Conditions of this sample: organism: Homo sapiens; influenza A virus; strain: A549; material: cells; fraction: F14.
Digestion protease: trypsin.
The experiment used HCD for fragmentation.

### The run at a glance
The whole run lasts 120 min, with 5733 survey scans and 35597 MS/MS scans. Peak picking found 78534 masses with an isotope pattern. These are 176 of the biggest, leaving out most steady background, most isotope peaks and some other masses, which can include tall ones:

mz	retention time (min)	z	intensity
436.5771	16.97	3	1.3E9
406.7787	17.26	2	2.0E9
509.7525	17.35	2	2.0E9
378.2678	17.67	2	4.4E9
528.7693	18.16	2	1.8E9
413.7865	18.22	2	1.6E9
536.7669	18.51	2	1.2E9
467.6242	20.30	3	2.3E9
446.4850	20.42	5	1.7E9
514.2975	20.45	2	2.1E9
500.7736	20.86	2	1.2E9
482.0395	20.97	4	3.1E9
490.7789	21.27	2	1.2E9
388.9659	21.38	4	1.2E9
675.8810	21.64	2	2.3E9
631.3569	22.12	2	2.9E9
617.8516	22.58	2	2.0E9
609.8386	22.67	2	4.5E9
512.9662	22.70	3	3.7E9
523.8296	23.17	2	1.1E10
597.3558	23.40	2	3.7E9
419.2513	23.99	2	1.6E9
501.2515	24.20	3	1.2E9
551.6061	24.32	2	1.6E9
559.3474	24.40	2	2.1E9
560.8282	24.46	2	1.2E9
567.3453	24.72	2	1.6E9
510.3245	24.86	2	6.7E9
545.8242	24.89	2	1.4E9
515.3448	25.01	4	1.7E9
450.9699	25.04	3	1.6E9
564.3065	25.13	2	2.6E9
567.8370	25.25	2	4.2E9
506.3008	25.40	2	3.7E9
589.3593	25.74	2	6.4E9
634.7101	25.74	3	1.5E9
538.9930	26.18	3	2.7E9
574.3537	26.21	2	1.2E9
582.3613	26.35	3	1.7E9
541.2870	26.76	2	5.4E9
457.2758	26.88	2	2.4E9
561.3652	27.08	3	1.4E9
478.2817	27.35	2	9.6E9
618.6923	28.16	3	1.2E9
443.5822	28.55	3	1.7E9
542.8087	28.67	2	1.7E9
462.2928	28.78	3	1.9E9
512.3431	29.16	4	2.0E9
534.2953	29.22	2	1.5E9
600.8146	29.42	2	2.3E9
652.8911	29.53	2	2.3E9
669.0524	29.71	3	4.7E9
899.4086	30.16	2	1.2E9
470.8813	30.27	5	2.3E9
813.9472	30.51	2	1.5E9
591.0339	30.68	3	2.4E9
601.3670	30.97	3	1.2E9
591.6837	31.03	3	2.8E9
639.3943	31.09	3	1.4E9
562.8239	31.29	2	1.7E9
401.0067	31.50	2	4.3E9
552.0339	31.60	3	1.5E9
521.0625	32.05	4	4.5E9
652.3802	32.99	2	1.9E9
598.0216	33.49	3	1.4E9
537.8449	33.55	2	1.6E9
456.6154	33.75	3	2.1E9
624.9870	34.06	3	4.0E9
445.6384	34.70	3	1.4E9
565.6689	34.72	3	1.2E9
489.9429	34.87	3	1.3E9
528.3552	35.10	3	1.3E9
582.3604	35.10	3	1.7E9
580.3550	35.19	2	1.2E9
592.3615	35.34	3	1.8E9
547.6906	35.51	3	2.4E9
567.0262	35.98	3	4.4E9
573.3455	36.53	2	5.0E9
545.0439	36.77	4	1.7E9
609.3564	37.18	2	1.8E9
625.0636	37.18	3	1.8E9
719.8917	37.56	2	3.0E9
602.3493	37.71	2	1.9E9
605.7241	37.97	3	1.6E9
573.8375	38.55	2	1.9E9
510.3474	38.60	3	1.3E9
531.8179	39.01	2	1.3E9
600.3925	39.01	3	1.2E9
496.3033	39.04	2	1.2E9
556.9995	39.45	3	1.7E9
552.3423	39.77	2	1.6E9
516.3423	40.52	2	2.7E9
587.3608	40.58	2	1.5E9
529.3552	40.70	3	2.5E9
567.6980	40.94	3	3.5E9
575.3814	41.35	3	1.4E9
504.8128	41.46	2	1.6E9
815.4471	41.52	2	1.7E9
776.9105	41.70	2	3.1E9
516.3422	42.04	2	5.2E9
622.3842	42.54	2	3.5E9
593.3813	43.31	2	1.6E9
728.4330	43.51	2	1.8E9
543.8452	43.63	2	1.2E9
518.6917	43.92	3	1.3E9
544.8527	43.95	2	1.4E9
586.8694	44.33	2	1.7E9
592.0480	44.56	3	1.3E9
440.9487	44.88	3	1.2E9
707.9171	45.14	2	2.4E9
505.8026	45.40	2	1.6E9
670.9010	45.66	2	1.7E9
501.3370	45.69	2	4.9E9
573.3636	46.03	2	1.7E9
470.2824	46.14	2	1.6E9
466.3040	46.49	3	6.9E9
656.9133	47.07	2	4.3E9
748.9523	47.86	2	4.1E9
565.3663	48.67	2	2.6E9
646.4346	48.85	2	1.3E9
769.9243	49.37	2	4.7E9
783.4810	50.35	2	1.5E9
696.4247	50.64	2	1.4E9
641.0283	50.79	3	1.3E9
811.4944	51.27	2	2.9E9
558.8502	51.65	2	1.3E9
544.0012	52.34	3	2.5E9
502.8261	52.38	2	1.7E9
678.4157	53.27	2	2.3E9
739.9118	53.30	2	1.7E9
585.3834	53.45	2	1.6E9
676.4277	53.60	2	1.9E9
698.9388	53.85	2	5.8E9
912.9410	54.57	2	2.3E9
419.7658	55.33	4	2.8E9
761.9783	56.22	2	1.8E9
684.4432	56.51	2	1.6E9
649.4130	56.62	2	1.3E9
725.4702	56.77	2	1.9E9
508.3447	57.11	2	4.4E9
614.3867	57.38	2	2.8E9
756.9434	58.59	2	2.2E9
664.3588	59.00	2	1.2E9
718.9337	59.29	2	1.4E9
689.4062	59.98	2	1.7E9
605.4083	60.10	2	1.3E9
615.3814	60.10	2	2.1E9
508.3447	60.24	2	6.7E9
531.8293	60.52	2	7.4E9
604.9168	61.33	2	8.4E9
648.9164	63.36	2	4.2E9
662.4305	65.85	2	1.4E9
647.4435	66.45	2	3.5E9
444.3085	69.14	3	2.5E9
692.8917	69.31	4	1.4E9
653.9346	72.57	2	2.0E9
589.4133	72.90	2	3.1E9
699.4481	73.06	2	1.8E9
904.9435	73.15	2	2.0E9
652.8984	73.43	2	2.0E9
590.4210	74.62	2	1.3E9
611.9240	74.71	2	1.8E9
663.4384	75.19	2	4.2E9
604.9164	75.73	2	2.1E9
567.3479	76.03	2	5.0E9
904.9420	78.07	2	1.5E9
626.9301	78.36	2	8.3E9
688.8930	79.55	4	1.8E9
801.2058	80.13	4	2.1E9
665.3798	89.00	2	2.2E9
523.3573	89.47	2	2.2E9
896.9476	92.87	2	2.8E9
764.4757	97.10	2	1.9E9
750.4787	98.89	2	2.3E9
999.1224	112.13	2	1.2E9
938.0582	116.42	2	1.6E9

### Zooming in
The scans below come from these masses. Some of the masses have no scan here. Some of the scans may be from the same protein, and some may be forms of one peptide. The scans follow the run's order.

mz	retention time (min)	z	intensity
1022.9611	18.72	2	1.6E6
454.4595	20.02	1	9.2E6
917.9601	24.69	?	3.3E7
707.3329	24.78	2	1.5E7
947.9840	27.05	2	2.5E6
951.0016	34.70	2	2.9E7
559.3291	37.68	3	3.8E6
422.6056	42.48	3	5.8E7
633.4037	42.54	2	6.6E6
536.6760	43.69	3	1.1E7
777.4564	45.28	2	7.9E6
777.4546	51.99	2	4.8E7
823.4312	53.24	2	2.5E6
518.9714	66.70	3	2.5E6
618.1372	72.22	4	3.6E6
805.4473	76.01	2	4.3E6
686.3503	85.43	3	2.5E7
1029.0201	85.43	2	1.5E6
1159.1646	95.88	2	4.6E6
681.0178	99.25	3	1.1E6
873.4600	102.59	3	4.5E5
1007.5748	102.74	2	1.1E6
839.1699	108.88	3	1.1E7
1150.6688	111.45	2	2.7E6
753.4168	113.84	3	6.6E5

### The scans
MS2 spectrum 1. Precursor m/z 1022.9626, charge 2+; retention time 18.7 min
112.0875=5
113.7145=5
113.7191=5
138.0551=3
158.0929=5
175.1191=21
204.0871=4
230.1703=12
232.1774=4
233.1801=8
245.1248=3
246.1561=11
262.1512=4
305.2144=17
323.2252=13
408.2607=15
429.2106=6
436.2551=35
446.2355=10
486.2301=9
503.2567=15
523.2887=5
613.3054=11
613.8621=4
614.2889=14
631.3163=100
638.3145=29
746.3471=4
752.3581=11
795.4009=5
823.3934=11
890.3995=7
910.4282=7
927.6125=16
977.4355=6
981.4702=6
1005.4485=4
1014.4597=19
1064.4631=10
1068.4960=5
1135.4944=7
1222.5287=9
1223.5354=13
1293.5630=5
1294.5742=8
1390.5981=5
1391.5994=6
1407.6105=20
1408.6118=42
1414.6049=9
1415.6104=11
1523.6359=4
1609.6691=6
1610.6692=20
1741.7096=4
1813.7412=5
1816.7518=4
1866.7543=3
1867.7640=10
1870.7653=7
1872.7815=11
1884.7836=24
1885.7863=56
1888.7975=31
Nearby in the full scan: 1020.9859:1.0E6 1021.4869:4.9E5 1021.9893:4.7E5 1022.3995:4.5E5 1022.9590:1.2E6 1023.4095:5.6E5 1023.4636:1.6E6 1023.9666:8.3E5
Hits:
* (tmtpro)-MSDNASASSGSDQGPSSR, 99%
Identified fragments:
112.09,imm R-NH3
158.09,y1-NH3
175.12,y1
245.12,y2-NH3
262.15,y2
305.21,whole tag
408.26,a1
429.21,y4-NH3
436.26,b1
446.24,y4
486.23,y5-NH3
503.26,y5
523.29,b2
613.31,y6-H2O
614.29,y6-NH3
631.32,y6
638.31,b3
746.35,y7
752.36,b4
795.40,a5
823.39,b5
890.40,y9
910.43,b6
977.44,y10
981.47,b7
1064.46,y11
1068.50,b8
1135.49,y12
1222.53,y13
1223.54,y13+i
1293.56,y14
1294.57,y14+i
1407.61,y15
1414.60,b12
1415.61,b12+i
1609.67,y17

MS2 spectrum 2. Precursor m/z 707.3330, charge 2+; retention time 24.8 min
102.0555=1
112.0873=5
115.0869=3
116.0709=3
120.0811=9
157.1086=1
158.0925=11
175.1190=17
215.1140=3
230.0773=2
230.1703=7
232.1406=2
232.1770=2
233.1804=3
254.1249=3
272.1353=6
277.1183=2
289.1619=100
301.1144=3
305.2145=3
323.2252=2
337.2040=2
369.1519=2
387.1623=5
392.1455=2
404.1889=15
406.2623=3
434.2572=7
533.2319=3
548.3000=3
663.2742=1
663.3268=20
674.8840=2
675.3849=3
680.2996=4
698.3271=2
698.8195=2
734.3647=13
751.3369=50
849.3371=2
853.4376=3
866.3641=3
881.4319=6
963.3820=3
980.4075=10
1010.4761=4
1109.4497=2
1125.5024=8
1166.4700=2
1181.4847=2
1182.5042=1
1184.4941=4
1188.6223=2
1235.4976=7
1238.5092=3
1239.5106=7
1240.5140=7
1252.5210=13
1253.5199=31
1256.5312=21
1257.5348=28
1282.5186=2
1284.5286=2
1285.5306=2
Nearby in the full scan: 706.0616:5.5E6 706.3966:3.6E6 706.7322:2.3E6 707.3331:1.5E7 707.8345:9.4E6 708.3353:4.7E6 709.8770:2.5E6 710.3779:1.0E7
Hits:
* (tmtpro)-ENDAFEDGGR, 99%
Identified fragments:
102.06,imm E
112.09,imm R-NH3
120.08,imm F
157.11,y1-H2O
158.09,y1-NH3
175.12,y1
215.11,y2-NH3
230.08,int. ND
232.14,y2
272.14,y3-NH3
277.12,int. FE
289.16,y3
301.11,int. NDA
305.21,whole tag
387.16,y4-NH3
392.15,int. FED
404.19,y4
406.26,a1
434.26,b1
533.23,y5
548.30,b2
663.27,y6-NH3
663.33,b3
680.30,y6
698.33,parent-H2O^2
698.82,parent-NH3^2
734.36,b4
751.34,y7
849.34,y8-NH3
853.44,a5
866.36,y8
881.43,b5
963.38,y9-NH3
980.41,y9
1010.48,b6
1125.50,b7

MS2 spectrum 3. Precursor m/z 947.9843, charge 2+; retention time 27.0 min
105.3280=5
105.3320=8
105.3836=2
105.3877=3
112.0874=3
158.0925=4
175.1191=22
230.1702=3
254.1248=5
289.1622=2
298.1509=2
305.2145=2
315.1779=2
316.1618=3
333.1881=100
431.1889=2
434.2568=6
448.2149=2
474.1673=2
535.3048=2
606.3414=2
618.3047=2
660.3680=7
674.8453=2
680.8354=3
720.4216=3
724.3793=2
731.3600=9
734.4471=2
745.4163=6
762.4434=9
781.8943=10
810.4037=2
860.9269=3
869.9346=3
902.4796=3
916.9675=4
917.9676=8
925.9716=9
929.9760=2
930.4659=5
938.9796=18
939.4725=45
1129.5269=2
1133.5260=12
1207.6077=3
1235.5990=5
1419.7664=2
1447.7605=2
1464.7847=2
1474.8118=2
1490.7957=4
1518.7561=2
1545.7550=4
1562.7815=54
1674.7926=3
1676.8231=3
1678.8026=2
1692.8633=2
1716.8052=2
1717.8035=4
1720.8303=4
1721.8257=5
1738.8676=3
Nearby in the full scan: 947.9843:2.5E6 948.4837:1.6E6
Hits:
* (tmtpro)-ETARPSC(cam)EIVDGTR, 99%
Identified fragments:
112.09,imm R-NH3
158.09,y1-NH3
175.12,y1
305.21,whole tag
315.18,y3-H2O
316.16,y3-NH3
333.19,y3
431.19,y4-NH3
434.26,b1
448.21,y4
474.17,int. PSC(cam)E
535.30,b2
606.34,b3
618.30,b8^2
660.37,y6
674.85,b9^2
680.84,y12^2
724.38,b10^2
731.36,y13^2
734.45,a4
745.42,b4-NH3
762.44,b4
781.89,b11^2
810.40,b12^2
860.93,b13^2
938.98,parent-H2O^2
939.47,parent-NH3^2
1133.53,y10
1207.61,a8
1235.60,b8
1419.77,a10
1447.76,b10
1545.76,b11-NH3
1562.78,b11

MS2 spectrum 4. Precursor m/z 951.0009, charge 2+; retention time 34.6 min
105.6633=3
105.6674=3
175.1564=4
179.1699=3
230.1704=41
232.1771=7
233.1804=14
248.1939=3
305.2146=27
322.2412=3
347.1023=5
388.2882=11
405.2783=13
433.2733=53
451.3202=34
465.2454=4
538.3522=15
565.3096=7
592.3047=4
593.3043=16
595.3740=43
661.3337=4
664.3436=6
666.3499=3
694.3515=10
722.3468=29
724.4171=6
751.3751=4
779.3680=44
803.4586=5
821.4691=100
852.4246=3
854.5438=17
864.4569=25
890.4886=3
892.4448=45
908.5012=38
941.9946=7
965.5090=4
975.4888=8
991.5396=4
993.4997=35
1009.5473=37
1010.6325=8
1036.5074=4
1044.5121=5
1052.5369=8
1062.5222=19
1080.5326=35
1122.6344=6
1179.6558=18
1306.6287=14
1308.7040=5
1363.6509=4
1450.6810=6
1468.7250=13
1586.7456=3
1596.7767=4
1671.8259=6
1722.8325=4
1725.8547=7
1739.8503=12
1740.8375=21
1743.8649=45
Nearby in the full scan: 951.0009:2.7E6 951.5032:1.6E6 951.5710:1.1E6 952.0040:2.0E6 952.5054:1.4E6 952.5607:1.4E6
Hits:
* (tmtpro)-QC(cam)EGITSPEGSK(tmtpro), 99%
Identified fragments:
305.21,whole tag
347.10,int. C(cam)EG
405.28,a1
433.27,b1
451.32,y1
538.35,y2
565.31,a2
593.30,b2
595.37,y3
694.35,a3
722.35,b3
724.42,y4
751.38,a4
779.37,b4
803.46,y5-H2O
821.47,y5
864.46,a5
890.49,y6-H2O
892.44,b5
908.50,y6
941.99,parent-H2O^2
965.51,a6
975.49,b6-H2O
991.54,y7-H2O
993.50,b6
1009.55,y7
1052.54,a7
1062.52,b7-H2O
1080.53,b7
1122.63,y8
1179.66,y9
1306.63,b9
1308.70,y10
1363.65,b10
1450.68,b11
1468.73,y11

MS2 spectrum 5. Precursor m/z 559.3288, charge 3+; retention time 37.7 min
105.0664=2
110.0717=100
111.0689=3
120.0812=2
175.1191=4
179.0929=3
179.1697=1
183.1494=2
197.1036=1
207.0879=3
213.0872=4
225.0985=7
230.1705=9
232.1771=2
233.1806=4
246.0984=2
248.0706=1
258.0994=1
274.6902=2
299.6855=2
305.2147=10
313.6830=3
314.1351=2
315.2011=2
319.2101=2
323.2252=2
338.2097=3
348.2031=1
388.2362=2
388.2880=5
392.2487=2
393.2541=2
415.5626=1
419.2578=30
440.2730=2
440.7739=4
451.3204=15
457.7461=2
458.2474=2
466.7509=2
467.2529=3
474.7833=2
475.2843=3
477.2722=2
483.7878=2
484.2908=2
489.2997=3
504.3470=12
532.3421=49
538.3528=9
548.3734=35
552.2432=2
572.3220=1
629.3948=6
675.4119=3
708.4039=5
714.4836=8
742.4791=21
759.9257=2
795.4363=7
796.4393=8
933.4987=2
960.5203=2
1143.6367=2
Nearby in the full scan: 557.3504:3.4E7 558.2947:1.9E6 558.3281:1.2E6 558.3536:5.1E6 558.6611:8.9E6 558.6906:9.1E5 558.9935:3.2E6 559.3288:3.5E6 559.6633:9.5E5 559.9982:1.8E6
Hits:
* (tmtpro)-NIPIHSC(cam)PK(tmtpro) as its M+2 isotope, 99%
Identified fragments:
110.07,imm H
197.10,int. HS-CO
207.09,int. HS-H2O
225.10,int. HS
248.07,int. SC(cam)
274.69,y2^2
305.21,whole tag
348.20,int. PIH
419.26,b1
440.27,b5^2
440.77,b5^2+i
451.32,y1
457.75,y5-H2O^2
458.25,y5-H2O^2+i
466.75,y5^2
467.25,y5^2+i
474.78,b6-H2O^2
475.28,b6-H2O^2+i
483.79,b6^2
484.29,b6^2+i
504.35,a2
532.34,b2
548.37,y2
629.39,b3
708.40,y3
714.48,a4
742.48,b4
795.44,y4
796.44,y4+i

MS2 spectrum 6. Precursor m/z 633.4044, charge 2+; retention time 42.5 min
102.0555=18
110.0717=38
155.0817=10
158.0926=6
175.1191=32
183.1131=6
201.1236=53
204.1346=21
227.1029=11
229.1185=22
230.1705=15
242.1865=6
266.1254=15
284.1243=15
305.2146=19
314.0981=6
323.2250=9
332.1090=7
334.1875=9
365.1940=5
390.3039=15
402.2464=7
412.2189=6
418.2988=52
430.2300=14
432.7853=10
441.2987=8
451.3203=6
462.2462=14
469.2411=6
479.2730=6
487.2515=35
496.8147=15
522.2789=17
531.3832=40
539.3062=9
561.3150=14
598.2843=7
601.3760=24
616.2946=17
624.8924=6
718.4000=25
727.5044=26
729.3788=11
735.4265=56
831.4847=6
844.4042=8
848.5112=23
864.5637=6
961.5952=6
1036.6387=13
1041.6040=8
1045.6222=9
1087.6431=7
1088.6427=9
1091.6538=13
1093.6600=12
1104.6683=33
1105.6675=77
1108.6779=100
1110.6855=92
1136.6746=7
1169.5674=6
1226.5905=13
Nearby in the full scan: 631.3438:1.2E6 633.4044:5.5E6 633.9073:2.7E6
Hits:
* (tmtpro)-LIPVHQVR, 99%
Identified fragments:
110.07,imm H
158.09,y1-NH3
175.12,y1
305.21,whole tag
334.19,int. PVH
365.19,int. VHQ
390.30,a1
402.25,y3
418.30,b1
432.79,b5^2
462.25,int. PVHQ
496.81,b6^2
522.28,y4-NH3
531.38,b2
539.31,y4
561.32,int. PVHQV
624.89,parent-NH3^2
718.40,y6-NH3
727.50,b4
735.43,y6
831.48,y7-NH3
848.51,y7
864.56,b5

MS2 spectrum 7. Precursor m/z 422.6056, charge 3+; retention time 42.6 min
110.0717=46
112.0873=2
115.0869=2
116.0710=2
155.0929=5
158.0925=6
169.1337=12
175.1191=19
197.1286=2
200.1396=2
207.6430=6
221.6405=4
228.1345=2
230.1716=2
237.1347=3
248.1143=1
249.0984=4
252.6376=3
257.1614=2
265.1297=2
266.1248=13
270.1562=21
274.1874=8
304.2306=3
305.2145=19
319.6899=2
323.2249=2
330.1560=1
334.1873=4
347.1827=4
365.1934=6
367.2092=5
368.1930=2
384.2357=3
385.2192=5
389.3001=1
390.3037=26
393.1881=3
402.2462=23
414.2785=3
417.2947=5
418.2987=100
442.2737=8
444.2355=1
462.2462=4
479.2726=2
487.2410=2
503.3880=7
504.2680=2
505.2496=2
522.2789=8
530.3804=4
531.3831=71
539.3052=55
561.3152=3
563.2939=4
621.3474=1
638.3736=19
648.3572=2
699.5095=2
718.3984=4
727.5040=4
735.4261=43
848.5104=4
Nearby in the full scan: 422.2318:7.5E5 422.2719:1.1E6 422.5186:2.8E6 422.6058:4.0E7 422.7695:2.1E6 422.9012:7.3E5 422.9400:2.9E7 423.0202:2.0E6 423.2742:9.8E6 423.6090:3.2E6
The same neutral mass as scan 6, at another charge and at about the same time. Shared peaks include scan 6's b1, b2, b4, y1, y3, y4, y6 and y7.
Hits:
* (tmtpro)-LIPVHQVR, 99%
Identified fragments:
110.07,imm H
112.09,imm R-NH3
158.09,y1-NH3
169.13,int. PV-CO
175.12,y1
197.13,int. PV
200.14,int. QV-CO
228.13,int. QV
237.13,int. VH
257.16,y2-NH3
266.12,int. HQ
270.16,y4^2
274.19,y2
305.21,whole tag
319.69,y5^2
334.19,int. PVH
365.19,int. VHQ
384.24,y3-H2O
385.22,y3-NH3
390.30,a1
402.25,y3
418.30,b1
462.25,int. PVHQ
503.39,a2
522.28,y4-NH3
531.38,b2
539.31,y4
561.32,int. PVHQV
621.35,y5-NH3
638.37,y5
699.51,a4
718.40,y6-NH3
727.50,b4
735.43,y6
848.51,y7

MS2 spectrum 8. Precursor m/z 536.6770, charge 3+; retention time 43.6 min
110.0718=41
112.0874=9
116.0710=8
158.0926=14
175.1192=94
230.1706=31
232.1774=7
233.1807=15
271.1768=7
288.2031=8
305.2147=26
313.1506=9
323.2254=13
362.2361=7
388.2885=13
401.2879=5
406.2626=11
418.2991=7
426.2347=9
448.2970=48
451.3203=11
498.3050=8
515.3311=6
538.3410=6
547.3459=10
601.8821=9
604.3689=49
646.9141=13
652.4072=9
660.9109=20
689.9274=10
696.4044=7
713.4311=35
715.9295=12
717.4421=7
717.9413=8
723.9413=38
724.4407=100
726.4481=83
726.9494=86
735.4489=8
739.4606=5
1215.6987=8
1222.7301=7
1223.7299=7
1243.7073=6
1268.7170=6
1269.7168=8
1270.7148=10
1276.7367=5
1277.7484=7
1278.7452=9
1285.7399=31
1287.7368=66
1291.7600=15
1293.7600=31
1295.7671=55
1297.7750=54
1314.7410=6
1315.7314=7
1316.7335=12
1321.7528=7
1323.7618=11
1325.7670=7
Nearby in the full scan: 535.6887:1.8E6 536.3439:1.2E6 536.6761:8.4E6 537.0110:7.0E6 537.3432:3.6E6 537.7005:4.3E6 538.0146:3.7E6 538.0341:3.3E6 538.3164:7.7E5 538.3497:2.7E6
Hits:
* (tmtpro)-TGK(tmtpro)PTNLLR, 99%
Identified fragments:
112.09,imm R-NH3
158.09,y1-NH3
175.12,y1
271.18,y2-NH3
288.20,y2
305.21,whole tag
313.15,int. PTN
401.29,y3
406.26,b1
426.23,int. PTNL
448.30,b3^2
498.31,y4-NH3
515.33,y4
538.34,b5-H2O^2
547.35,b5^2
601.88,y8^2
604.37,b6^2
660.91,b7^2
696.40,y6-NH3
713.43,y6

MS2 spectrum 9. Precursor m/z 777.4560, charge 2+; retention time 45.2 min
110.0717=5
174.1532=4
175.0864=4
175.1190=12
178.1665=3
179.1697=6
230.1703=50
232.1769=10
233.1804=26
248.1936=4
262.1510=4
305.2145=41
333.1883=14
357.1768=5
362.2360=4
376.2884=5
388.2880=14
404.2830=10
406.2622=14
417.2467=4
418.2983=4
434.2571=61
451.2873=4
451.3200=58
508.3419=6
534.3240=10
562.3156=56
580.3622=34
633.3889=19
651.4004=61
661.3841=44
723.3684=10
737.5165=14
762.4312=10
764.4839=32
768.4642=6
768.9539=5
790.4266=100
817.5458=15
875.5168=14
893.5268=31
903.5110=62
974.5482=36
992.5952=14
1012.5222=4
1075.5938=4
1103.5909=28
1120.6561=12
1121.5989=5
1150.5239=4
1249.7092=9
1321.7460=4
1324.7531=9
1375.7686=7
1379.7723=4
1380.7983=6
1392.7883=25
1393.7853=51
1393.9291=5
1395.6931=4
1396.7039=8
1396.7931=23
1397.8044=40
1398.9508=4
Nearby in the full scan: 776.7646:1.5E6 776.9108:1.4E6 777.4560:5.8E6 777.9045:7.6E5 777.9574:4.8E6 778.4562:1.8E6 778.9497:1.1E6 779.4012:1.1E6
Hits:
* (tmtpro)-EQVEIAEK(tmtpro), 99%
Identified fragments:
305.21,whole tag
357.18,int. QVE
406.26,a1
434.26,b1
451.32,y1
534.32,a2
562.32,b2
580.36,y2
633.39,a3
651.40,y3
661.38,b3
762.43,a4
764.48,y4
790.43,b4
875.52,y5-H2O
893.53,y5
903.51,b5
974.55,b6
992.60,y6
1075.59,a7
1103.59,b7
1120.66,y7

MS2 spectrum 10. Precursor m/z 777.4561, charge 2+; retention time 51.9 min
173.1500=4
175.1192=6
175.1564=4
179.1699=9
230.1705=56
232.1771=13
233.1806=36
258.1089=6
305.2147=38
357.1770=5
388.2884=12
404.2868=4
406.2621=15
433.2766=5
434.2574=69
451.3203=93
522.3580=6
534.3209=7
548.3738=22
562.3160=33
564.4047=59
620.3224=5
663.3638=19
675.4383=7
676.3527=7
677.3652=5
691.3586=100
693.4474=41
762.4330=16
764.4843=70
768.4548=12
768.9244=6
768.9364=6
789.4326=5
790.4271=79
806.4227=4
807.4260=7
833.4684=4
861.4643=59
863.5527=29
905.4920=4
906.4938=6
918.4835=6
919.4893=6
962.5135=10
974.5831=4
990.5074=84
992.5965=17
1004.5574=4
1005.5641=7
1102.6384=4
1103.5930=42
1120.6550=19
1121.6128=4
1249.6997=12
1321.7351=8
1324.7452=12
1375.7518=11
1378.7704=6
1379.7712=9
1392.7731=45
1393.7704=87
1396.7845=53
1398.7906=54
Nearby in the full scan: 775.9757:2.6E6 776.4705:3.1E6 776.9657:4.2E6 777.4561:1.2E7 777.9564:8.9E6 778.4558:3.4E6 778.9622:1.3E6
Hits:
* (tmtpro)-EQEVAELK(tmtpro), 99%
Identified fragments:
258.11,int. QE
305.21,whole tag
357.18,int. QEV
406.26,a1
434.26,b1
451.32,y1
534.32,a2
562.32,b2
564.40,y2
663.36,a3
675.44,y3-H2O
691.36,b3
693.45,y3
762.43,a4
764.48,y4
768.45,parent-H2O^2
768.94,parent-NH3^2
790.43,b4
833.47,a5
861.46,b5
863.55,y5
962.51,a6
974.58,y6-H2O
990.51,b6
992.60,y6
1102.64,y7-H2O
1103.59,b7
1120.66,y7

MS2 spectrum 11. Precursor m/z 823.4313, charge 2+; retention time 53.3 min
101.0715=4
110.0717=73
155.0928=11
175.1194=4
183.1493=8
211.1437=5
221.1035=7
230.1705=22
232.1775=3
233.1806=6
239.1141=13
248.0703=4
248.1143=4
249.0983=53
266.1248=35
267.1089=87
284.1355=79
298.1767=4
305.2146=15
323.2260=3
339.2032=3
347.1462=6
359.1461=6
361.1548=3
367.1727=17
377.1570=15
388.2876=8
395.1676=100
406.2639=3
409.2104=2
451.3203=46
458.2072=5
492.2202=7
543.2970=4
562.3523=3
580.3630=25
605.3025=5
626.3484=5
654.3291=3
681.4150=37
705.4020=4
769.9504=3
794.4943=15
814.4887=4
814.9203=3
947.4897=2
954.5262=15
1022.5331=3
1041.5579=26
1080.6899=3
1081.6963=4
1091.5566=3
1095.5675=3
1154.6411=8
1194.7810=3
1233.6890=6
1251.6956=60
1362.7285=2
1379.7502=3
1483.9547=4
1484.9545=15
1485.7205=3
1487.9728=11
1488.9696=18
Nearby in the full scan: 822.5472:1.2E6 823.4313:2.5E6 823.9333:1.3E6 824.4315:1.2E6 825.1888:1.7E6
Hits:
* (ac)-SHQPLSC(cam)LTEK(tmtpro), 99%
Identified fragments:
101.07,imm Q
110.07,imm H
183.15,int. PL-CO
211.14,int. PL
239.11,a2
248.07,int. SC(cam)
249.10,b2-H2O
266.12,int. HQ
267.11,b2
298.18,int. PLS
305.21,whole tag
339.20,int. QPL
361.15,int. LSC(cam)
367.17,a3
377.16,b3-H2O
395.17,b3
451.32,y1
458.21,int. PLSC(cam)
492.22,b4
562.35,y2-H2O
580.36,y2
605.30,b5
626.35,y8^2
681.42,y3
794.49,y4
814.92,parent-NH3^2
954.53,y5
1041.56,y6
1154.64,y7
1233.69,y8-H2O
1251.70,y8
1362.73,y9-NH3
1379.75,y9

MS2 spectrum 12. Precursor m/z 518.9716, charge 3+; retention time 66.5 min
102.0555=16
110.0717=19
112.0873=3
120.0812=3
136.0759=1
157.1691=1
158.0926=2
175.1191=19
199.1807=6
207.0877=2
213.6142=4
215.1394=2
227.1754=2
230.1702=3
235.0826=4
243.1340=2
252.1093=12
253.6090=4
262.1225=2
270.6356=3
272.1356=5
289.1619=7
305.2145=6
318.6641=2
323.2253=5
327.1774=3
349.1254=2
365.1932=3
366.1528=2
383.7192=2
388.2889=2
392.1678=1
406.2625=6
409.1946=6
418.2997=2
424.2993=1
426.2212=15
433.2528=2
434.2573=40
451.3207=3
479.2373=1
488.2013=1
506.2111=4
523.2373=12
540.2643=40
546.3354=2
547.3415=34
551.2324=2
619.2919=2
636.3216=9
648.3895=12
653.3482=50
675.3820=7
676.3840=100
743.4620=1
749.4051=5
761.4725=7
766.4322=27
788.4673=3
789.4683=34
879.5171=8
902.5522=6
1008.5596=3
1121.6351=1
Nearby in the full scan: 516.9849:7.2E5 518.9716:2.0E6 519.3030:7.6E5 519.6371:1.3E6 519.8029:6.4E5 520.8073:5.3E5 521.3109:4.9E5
Hits:
* (tmtpro)-ELEIIINHNR, 99%
Identified fragments:
102.06,imm E
110.07,imm H
112.09,imm R-NH3
158.09,y1-NH3
175.12,y1
199.18,int. II-CO
213.61,y3^2
215.14,int. LE-CO
227.18,int. II
243.13,int. LE
252.11,int. NH
262.12,y4-NH3^2
270.64,y4^2
272.14,y2-NH3
289.16,y2
305.21,whole tag
318.66,y5-NH3^2
327.18,y5^2
365.19,int. INH
366.15,int. NHN
383.72,y6^2
406.26,a1
409.19,y3-NH3
426.22,y3
434.26,b1
479.24,int. INHN
523.24,y4-NH3
540.26,y4
547.34,b2
636.32,y5-NH3
648.39,a3
653.35,y5
676.38,b3
749.41,y6-NH3
761.47,a4
766.43,y6
789.47,b4
879.52,y7
902.55,b5
1008.56,y8
1121.64,y9

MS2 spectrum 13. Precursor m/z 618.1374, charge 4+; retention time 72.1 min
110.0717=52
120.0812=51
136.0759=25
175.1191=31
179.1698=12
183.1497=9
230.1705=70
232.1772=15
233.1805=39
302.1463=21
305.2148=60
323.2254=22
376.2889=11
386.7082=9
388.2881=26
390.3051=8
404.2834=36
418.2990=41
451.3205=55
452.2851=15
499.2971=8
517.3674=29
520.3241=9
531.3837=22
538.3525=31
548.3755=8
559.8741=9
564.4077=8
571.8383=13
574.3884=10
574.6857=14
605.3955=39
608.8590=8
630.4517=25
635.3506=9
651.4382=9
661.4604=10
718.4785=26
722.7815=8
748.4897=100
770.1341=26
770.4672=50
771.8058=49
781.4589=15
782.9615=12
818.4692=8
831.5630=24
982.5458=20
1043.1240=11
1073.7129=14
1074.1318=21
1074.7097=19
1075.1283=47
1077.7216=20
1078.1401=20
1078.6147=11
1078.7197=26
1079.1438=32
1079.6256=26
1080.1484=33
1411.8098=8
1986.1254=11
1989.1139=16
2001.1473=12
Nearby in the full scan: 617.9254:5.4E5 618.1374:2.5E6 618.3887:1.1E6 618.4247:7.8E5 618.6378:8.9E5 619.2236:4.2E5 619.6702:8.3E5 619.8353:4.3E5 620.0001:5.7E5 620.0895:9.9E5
Hits:
* (tmtpro)-FK(tmtpro)EEFK(tmtpro)PLSK(tmtpro), 99%
Identified fragments:
120.08,imm F
305.21,whole tag
451.32,y1
452.29,b1
538.35,y2
571.84,b4^2
574.69,b6^3
651.44,y3
748.49,y4

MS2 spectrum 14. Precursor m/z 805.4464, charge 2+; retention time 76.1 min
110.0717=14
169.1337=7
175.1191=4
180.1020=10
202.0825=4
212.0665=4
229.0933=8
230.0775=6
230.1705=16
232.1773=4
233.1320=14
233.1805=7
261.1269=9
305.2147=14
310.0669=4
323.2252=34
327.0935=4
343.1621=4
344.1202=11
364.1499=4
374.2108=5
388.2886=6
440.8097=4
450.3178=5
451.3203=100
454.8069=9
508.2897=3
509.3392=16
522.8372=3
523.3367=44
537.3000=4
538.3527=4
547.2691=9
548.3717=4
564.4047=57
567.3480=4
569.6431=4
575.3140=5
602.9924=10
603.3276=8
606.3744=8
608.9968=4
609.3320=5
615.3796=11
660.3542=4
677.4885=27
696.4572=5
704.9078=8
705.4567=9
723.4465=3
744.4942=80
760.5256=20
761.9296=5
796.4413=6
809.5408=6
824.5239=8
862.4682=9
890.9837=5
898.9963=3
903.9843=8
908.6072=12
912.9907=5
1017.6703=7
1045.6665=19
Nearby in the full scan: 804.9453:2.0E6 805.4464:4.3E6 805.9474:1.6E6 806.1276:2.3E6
Hits: no confident match

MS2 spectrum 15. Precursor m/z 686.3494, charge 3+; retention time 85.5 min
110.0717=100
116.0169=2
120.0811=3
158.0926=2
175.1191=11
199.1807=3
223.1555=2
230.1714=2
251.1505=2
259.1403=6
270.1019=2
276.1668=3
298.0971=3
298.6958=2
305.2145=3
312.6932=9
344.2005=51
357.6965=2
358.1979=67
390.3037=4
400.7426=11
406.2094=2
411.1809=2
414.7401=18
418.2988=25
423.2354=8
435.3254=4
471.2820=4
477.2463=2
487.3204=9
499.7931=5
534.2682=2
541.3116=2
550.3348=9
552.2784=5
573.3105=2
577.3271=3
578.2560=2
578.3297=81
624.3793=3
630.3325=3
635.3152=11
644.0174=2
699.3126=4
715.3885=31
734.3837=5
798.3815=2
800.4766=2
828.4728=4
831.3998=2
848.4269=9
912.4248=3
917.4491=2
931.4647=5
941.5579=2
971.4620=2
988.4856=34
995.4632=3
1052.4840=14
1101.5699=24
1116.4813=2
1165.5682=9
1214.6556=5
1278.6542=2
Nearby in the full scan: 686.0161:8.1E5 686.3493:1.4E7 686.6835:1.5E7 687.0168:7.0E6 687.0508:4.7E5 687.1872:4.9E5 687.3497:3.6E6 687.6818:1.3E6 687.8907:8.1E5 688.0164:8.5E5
Hits:
* (tmtpro)-LC(cam)HLLGM(ox)NVM(ox)EFTR, 99%
Identified fragments:
110.07,imm H
120.08,imm F
158.09,y1-NH3
175.12,y1
223.16,int. HL-CO
251.15,int. HL
259.14,y2-NH3
270.10,int. C(cam)H-CO
276.17,y2
298.10,int. C(cam)H
305.21,whole tag
358.20,b3^2
390.30,a1
406.21,y3-NH3
411.18,int. C(cam)HL
414.74,b4^2
418.30,b1
423.24,y3
471.28,b5^2
499.79,b6^2
534.27,y4-H2O
550.33,a2
552.28,y4
573.31,b7^2
578.33,b2
630.33,b8^2
635.32,y5-CH4SO
699.31,y5
715.39,b3
734.38,y6-CH4SO
798.38,y6
800.48,a4
828.47,b4
848.43,y7-CH4SO
912.42,y7
941.56,b5
995.46,y8-CH4SO
1052.48,y9-CH4SO
1116.48,y9
1165.57,y10-CH4SO
1278.65,y11-CH4SO

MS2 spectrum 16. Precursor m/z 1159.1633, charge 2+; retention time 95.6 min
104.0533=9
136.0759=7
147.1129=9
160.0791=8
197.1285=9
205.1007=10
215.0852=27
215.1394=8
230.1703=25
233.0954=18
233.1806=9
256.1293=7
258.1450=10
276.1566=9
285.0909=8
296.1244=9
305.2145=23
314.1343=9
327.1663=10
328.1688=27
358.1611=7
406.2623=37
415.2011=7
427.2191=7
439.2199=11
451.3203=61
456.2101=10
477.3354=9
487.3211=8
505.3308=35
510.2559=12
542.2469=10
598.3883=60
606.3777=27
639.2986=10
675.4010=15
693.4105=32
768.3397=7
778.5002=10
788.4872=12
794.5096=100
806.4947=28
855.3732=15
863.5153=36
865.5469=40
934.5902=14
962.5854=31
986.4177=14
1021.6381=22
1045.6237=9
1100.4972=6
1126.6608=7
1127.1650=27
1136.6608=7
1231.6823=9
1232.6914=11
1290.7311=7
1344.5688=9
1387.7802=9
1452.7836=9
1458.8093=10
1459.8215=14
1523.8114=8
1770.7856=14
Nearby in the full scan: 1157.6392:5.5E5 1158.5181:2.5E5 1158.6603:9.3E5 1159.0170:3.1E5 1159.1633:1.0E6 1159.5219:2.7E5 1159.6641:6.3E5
Hits:
* (tmtpro)-TVTSLGVM(ox)ADGVAPVFK(tmtpro) as its M+1 isotope, 99%
Identified fragments:
104.05,imm M
197.13,int. PV
258.15,int. SLG
305.21,whole tag
406.26,b1
451.32,y1
477.34,a2
487.32,b2-H2O
505.33,b2
598.39,y2
606.38,b3
675.40,b4-H2O
693.41,b4
778.50,a5
788.49,b5-H2O
794.51,y4
806.49,b5
863.52,b6
865.55,y5
934.59,a7
962.59,b7
1021.64,y7
1045.62,b8-CH4SO
1126.66,parent-CH4SO^2
1127.17,parent-CH4SO^2+i
1136.66,y8
1231.68,b10-CH4SO
1232.69,b10-CH4SO+i
1290.73,y10-CH4SO
1387.78,b12-CH4SO
1458.81,b13-CH4SO
1459.82,b13-CH4SO+i

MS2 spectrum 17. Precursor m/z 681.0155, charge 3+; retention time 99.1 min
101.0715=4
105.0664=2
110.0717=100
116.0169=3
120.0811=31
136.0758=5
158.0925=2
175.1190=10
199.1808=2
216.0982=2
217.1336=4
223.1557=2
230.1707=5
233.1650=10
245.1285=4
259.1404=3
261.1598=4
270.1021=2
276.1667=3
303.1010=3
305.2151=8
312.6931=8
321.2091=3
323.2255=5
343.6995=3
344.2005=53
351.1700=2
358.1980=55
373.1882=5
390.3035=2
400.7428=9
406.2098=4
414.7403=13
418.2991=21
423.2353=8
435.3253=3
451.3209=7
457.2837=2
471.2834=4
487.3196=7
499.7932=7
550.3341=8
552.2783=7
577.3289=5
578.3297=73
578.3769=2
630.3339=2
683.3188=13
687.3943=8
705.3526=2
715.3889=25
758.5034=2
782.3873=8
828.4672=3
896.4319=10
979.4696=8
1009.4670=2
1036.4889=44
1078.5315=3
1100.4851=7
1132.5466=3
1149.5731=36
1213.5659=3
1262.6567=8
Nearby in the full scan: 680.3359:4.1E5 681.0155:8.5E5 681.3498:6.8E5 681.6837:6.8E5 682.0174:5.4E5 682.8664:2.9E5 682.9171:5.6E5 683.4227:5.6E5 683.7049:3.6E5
Compared with scan 15, this peptide measures about 16.00 Da lighter. The peaks in common include that scan's b4^2, b5^2, b6^2, b8^2, y1, y2, y3 and y4. Moved by the same mass: that scan's y5 to 683.32, y6 to 782.39, y7 to 896.43, y9 to 1100.49.
Hits:
* (tmtpro)-LC(cam)HLLGM(ox)NVMEFTR, 99%
Identified fragments:
110.07,imm H
120.08,imm F
158.09,y1-NH3
175.12,y1
259.14,y2-NH3
276.17,y2
305.22,whole tag
358.20,b3^2
390.30,a1
406.21,y3-NH3
414.74,b4^2
418.30,b1
423.24,y3
471.28,b5^2
499.79,b6^2
550.33,a2
552.28,y4
578.33,b2
630.33,b8^2
683.32,y5
687.39,a3
715.39,b3
782.39,y6
828.47,b4
896.43,y7
979.47,y8-CH4SO
1036.49,y9-CH4SO
1100.49,y9
1149.57,y10-CH4SO
1213.57,y10
1262.66,y11-CH4SO

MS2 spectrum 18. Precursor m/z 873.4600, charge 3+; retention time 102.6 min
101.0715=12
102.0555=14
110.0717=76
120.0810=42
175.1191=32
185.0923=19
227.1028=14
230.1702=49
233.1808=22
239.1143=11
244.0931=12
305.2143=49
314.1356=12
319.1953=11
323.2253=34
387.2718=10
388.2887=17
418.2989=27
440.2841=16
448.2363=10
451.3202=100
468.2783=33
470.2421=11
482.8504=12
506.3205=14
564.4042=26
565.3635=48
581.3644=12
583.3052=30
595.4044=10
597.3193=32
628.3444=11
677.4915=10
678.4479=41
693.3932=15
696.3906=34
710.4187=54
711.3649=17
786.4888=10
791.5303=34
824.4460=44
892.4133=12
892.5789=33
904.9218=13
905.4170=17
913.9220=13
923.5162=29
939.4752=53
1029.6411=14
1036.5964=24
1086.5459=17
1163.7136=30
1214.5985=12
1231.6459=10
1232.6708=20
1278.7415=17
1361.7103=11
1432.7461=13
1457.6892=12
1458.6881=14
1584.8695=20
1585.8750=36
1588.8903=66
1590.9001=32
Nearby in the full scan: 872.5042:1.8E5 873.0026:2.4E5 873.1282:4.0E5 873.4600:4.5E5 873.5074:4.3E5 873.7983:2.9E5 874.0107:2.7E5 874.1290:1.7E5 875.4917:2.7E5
Hits:
* (tmtpro)-YEVQDFQENMHTLLNK(tmtpro) as its M+1 isotope, 99%
Identified fragments:
101.07,imm Q
102.06,imm E
110.07,imm H
120.08,imm F
239.11,int. HT
244.09,int. QD
305.21,whole tag
440.28,a1
451.32,y1
468.28,b1
506.32,y6-H2O^2
565.36,y2
597.32,b2
678.45,y3
696.39,b3
791.53,y4
824.45,b4
892.58,y5
904.92,b12-H2O^2
905.42,b12-NH3^2
913.92,b12^2
939.48,b5
1029.64,y6
1086.55,b6
1214.60,b7
1457.69,b9
1458.69,b9+i

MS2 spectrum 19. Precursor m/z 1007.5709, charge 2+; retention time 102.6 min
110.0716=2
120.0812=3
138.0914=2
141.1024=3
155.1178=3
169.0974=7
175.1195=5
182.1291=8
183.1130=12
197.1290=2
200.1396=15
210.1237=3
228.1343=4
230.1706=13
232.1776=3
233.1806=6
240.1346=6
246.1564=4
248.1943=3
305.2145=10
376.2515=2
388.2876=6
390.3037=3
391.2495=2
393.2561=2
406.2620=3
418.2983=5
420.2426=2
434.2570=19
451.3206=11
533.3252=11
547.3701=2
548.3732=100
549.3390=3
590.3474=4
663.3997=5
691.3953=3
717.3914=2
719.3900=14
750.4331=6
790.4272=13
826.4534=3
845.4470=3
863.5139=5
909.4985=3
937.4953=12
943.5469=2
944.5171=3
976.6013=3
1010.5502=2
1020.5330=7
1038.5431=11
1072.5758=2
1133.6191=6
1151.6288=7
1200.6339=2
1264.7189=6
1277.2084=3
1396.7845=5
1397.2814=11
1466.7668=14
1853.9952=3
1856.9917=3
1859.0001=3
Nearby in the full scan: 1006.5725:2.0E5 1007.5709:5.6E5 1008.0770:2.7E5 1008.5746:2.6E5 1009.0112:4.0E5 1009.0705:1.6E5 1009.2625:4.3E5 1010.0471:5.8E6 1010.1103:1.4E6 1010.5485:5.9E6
Hits:
* (tmtpro)-EVGEAFTILSDPK(tmtpro), 99%
Identified fragments:
120.08,imm F
305.21,whole tag
406.26,a1
434.26,b1
451.32,y1
533.33,b2
548.37,y2
590.35,b3
663.40,y3
691.40,a4
719.39,b4
750.43,y4
790.43,b5
863.51,y5
909.50,a6
937.50,b6
976.60,y6
1010.55,a7
1020.53,b7-H2O
1038.54,b7
1133.62,b8-H2O
1151.63,b8
1264.72,b9
1466.77,b11

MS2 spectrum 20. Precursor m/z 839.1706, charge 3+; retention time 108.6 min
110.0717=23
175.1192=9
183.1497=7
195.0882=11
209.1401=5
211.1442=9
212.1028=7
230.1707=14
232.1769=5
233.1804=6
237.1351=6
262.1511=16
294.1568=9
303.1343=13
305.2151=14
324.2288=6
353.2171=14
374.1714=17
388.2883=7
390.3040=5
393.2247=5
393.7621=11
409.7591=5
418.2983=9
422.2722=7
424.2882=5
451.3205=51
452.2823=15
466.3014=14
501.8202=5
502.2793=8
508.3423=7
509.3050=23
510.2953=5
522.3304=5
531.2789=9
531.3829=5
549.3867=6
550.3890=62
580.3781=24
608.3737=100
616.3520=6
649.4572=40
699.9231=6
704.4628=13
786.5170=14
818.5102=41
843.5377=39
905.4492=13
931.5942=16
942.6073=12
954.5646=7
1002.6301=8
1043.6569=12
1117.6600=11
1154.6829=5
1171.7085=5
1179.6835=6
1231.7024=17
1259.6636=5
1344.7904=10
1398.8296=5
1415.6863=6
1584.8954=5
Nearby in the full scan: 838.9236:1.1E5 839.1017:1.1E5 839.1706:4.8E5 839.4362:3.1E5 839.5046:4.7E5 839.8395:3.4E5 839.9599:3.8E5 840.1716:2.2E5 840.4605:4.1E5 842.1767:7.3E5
Hits:
* (tmtpro)-FGVPIIADGGIQTVGHVVK(tmtpro), 99%
Identified fragments:
110.07,imm H
183.15,int. PI-CO
195.09,int. GH
209.14,int. HV-CO
211.14,int. PI
237.14,int. HV
294.16,int. VGH
305.22,whole tag
324.23,int. PII
393.22,int. VGHV
393.76,y4^2
422.27,y5^2
424.29,a1
451.32,y1
452.28,b1
509.31,b2
510.30,int. PIIAD
522.33,y7^2
550.39,y2
580.38,a3
608.37,b3
649.46,y3
699.92,y11^2
786.52,y4
818.51,b5
843.54,y5
931.59,b6
942.61,y6
954.56,y16^2
1002.63,b7
1043.66,y7
1117.66,b8
1154.68,y8-NH3
1171.71,y8
1231.70,b10
1344.79,b11
1398.83,y11
1584.90,y13

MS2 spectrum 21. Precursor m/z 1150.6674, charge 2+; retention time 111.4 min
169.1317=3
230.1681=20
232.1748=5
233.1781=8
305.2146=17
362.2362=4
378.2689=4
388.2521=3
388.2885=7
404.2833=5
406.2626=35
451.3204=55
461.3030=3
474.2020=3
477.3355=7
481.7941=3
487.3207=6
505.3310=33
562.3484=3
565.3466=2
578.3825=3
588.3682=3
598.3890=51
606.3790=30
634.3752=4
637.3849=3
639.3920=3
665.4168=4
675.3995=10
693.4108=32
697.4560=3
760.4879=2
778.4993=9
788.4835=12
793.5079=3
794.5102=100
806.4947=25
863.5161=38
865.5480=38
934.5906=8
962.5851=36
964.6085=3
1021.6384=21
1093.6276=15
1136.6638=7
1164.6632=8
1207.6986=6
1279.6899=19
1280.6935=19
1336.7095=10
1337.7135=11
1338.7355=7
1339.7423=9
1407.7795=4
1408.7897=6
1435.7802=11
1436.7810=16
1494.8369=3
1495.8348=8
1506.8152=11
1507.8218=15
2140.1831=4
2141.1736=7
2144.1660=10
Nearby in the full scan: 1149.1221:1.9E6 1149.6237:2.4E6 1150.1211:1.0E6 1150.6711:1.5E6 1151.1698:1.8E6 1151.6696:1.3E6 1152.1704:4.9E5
Hits:
* (tmtpro)-TVTSLGVMADGVAPVFK(tmtpro), 99%
Identified fragments:
305.21,whole tag
378.27,a1
406.26,b1
451.32,y1
477.34,a2
487.32,b2-H2O
505.33,b2
578.38,a3
588.37,b3-H2O
598.39,y2
606.38,b3
665.42,a4
675.40,b4-H2O
693.41,b4
697.46,y3
778.50,a5
788.48,b5-H2O
794.51,y4
806.49,b5
863.52,b6
865.55,y5
934.59,a7
962.59,b7
964.61,y6
1021.64,y7
1093.63,b8
1136.66,y8
1164.66,b9
1207.70,y9
1279.69,b10
1280.69,b10+i
1336.71,b11
1337.71,b11+i
1338.74,y10
1339.74,y10+i
1407.78,a12
1408.79,a12+i
1435.78,b12
1436.78,b12+i
1494.84,y12
1506.82,b13
1507.82,b13+i

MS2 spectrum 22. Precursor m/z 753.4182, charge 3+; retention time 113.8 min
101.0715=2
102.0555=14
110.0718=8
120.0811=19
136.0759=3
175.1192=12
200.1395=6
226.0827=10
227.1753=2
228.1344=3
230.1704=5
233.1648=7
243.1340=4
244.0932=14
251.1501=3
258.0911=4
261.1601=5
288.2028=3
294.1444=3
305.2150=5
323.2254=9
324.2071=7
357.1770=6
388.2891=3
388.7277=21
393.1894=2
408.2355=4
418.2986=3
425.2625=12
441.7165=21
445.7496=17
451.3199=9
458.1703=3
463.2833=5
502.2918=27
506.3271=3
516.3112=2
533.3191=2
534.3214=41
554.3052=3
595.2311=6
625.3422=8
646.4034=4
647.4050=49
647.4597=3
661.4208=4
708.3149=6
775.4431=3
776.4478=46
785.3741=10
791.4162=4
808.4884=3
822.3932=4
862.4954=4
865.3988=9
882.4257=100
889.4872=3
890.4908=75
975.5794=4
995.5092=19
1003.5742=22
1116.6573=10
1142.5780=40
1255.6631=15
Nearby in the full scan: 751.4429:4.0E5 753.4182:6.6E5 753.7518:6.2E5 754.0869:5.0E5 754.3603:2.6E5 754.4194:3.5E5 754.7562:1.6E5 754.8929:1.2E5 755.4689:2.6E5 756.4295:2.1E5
Hits:
* (tmtpro)-GTALENLLFLPC(cam)AEHLR, 99%
Identified fragments:
102.06,imm E
110.07,imm H
120.08,imm F
175.12,y1
200.14,int. NL-CO
226.08,int. EN-H2O
227.18,int. LL
228.13,int. NL
233.16,int. LF-CO
243.13,int. LE
244.09,int. EN
251.15,int. HL
258.09,int. PC(cam)
261.16,int. LF
288.20,y2
305.22,whole tag
357.18,int. LEN
393.19,y6^2
408.24,y3-NH3
425.26,y3
441.72,y7^2
458.17,int. PC(cam)AE
463.28,b2
506.33,a3
516.31,b3-H2O
534.32,b3
554.31,y4
595.23,int. PC(cam)AEH
625.34,y5
647.41,b4
708.31,int. PC(cam)AEHL
776.45,b5
785.37,y6
862.50,a6
865.40,y7-NH3
882.43,y7
890.49,b6
975.58,a7
995.51,y8
1003.57,b7
1116.66,b8
1142.58,y9
1255.66,y10

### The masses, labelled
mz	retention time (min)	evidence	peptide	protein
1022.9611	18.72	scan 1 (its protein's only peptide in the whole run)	(tmtpro)-MSDNASASSGSDQGPSSR	TUBGCP5 (rests on one peptide)
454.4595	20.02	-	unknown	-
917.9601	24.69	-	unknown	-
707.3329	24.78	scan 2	(tmtpro)-ENDAFEDGGR	OPTN
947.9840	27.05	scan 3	(tmtpro)-ETARPSC(cam)EIVDGTR	GBF1
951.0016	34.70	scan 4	(tmtpro)-QC(cam)EGITSPEGSK(tmtpro)	PPME1
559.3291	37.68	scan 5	(tmtpro)-NIPIHSC(cam)PK(tmtpro) as its M+2 isotope	OPTN
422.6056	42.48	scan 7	(tmtpro)-LIPVHQVR	UTP18
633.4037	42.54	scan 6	(tmtpro)-LIPVHQVR	UTP18
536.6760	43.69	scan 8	(tmtpro)-TGK(tmtpro)PTNLLR	AKAP9
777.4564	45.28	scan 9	(tmtpro)-EQVEIAEK(tmtpro)	AKAP9
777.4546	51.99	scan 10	(tmtpro)-EQEVAELK(tmtpro)	MYH10 (or a close relative)
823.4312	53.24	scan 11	(ac)-SHQPLSC(cam)LTEK(tmtpro)	OPTN
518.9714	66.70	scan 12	(tmtpro)-ELEIIINHNR	AKAP9
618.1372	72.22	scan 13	(tmtpro)-FK(tmtpro)EEFK(tmtpro)PLSK(tmtpro)	AKAP9
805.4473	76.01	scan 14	unknown	-
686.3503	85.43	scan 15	(tmtpro)-LC(cam)HLLGM(ox)NVM(ox)EFTR	MYH10
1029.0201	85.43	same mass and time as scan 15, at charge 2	(tmtpro)-LC(cam)HLLGM(ox)NVM(ox)EFTR	MYH10
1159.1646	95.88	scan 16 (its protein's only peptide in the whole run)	(tmtpro)-TVTSLGVM(ox)ADGVAPVFK(tmtpro) as its M+1 isotope	WBP4 (rests on one peptide)
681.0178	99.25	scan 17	(tmtpro)-LC(cam)HLLGM(ox)NVMEFTR	MYH10
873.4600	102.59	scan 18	(tmtpro)-YEVQDFQENMHTLLNK(tmtpro) as its M+1 isotope	AKAP9
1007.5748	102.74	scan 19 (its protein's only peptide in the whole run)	(tmtpro)-EVGEAFTILSDPK(tmtpro)	DNAJC7 (rests on one peptide)
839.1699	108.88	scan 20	(tmtpro)-FGVPIIADGGIQTVGHVVK(tmtpro)	IMPDH1
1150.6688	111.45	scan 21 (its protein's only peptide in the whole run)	(tmtpro)-TVTSLGVMADGVAPVFK(tmtpro)	WBP4 (rests on one peptide)
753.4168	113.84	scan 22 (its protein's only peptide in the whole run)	(tmtpro)-GTALENLLFLPC(cam)AEHLR	FANCM (rests on one peptide)

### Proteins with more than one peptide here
- Scans 2, 5 and 11: 3 peptides of Optineurin (OPTN, Q96CV9). These scans cover residues 2-12, 502-511 and 549-557 of its 577 residues.
- Scans 8, 9, 12, 13 and 18: 5 peptides of A-kinase anchor protein 9 (AKAP9, Q99996). These scans cover residues 127-135, 996-1005, 1247-1262, 1510-1519 and 2627-2634 of its 3907 residues.
- Scans 10, 15 and 17: 2 peptides of Myosin-10 (MYH10, P35580). These scans cover residues 381-394 and 1173-1180 of its 1976 residues. 1 of the peptides could also come from a close relative.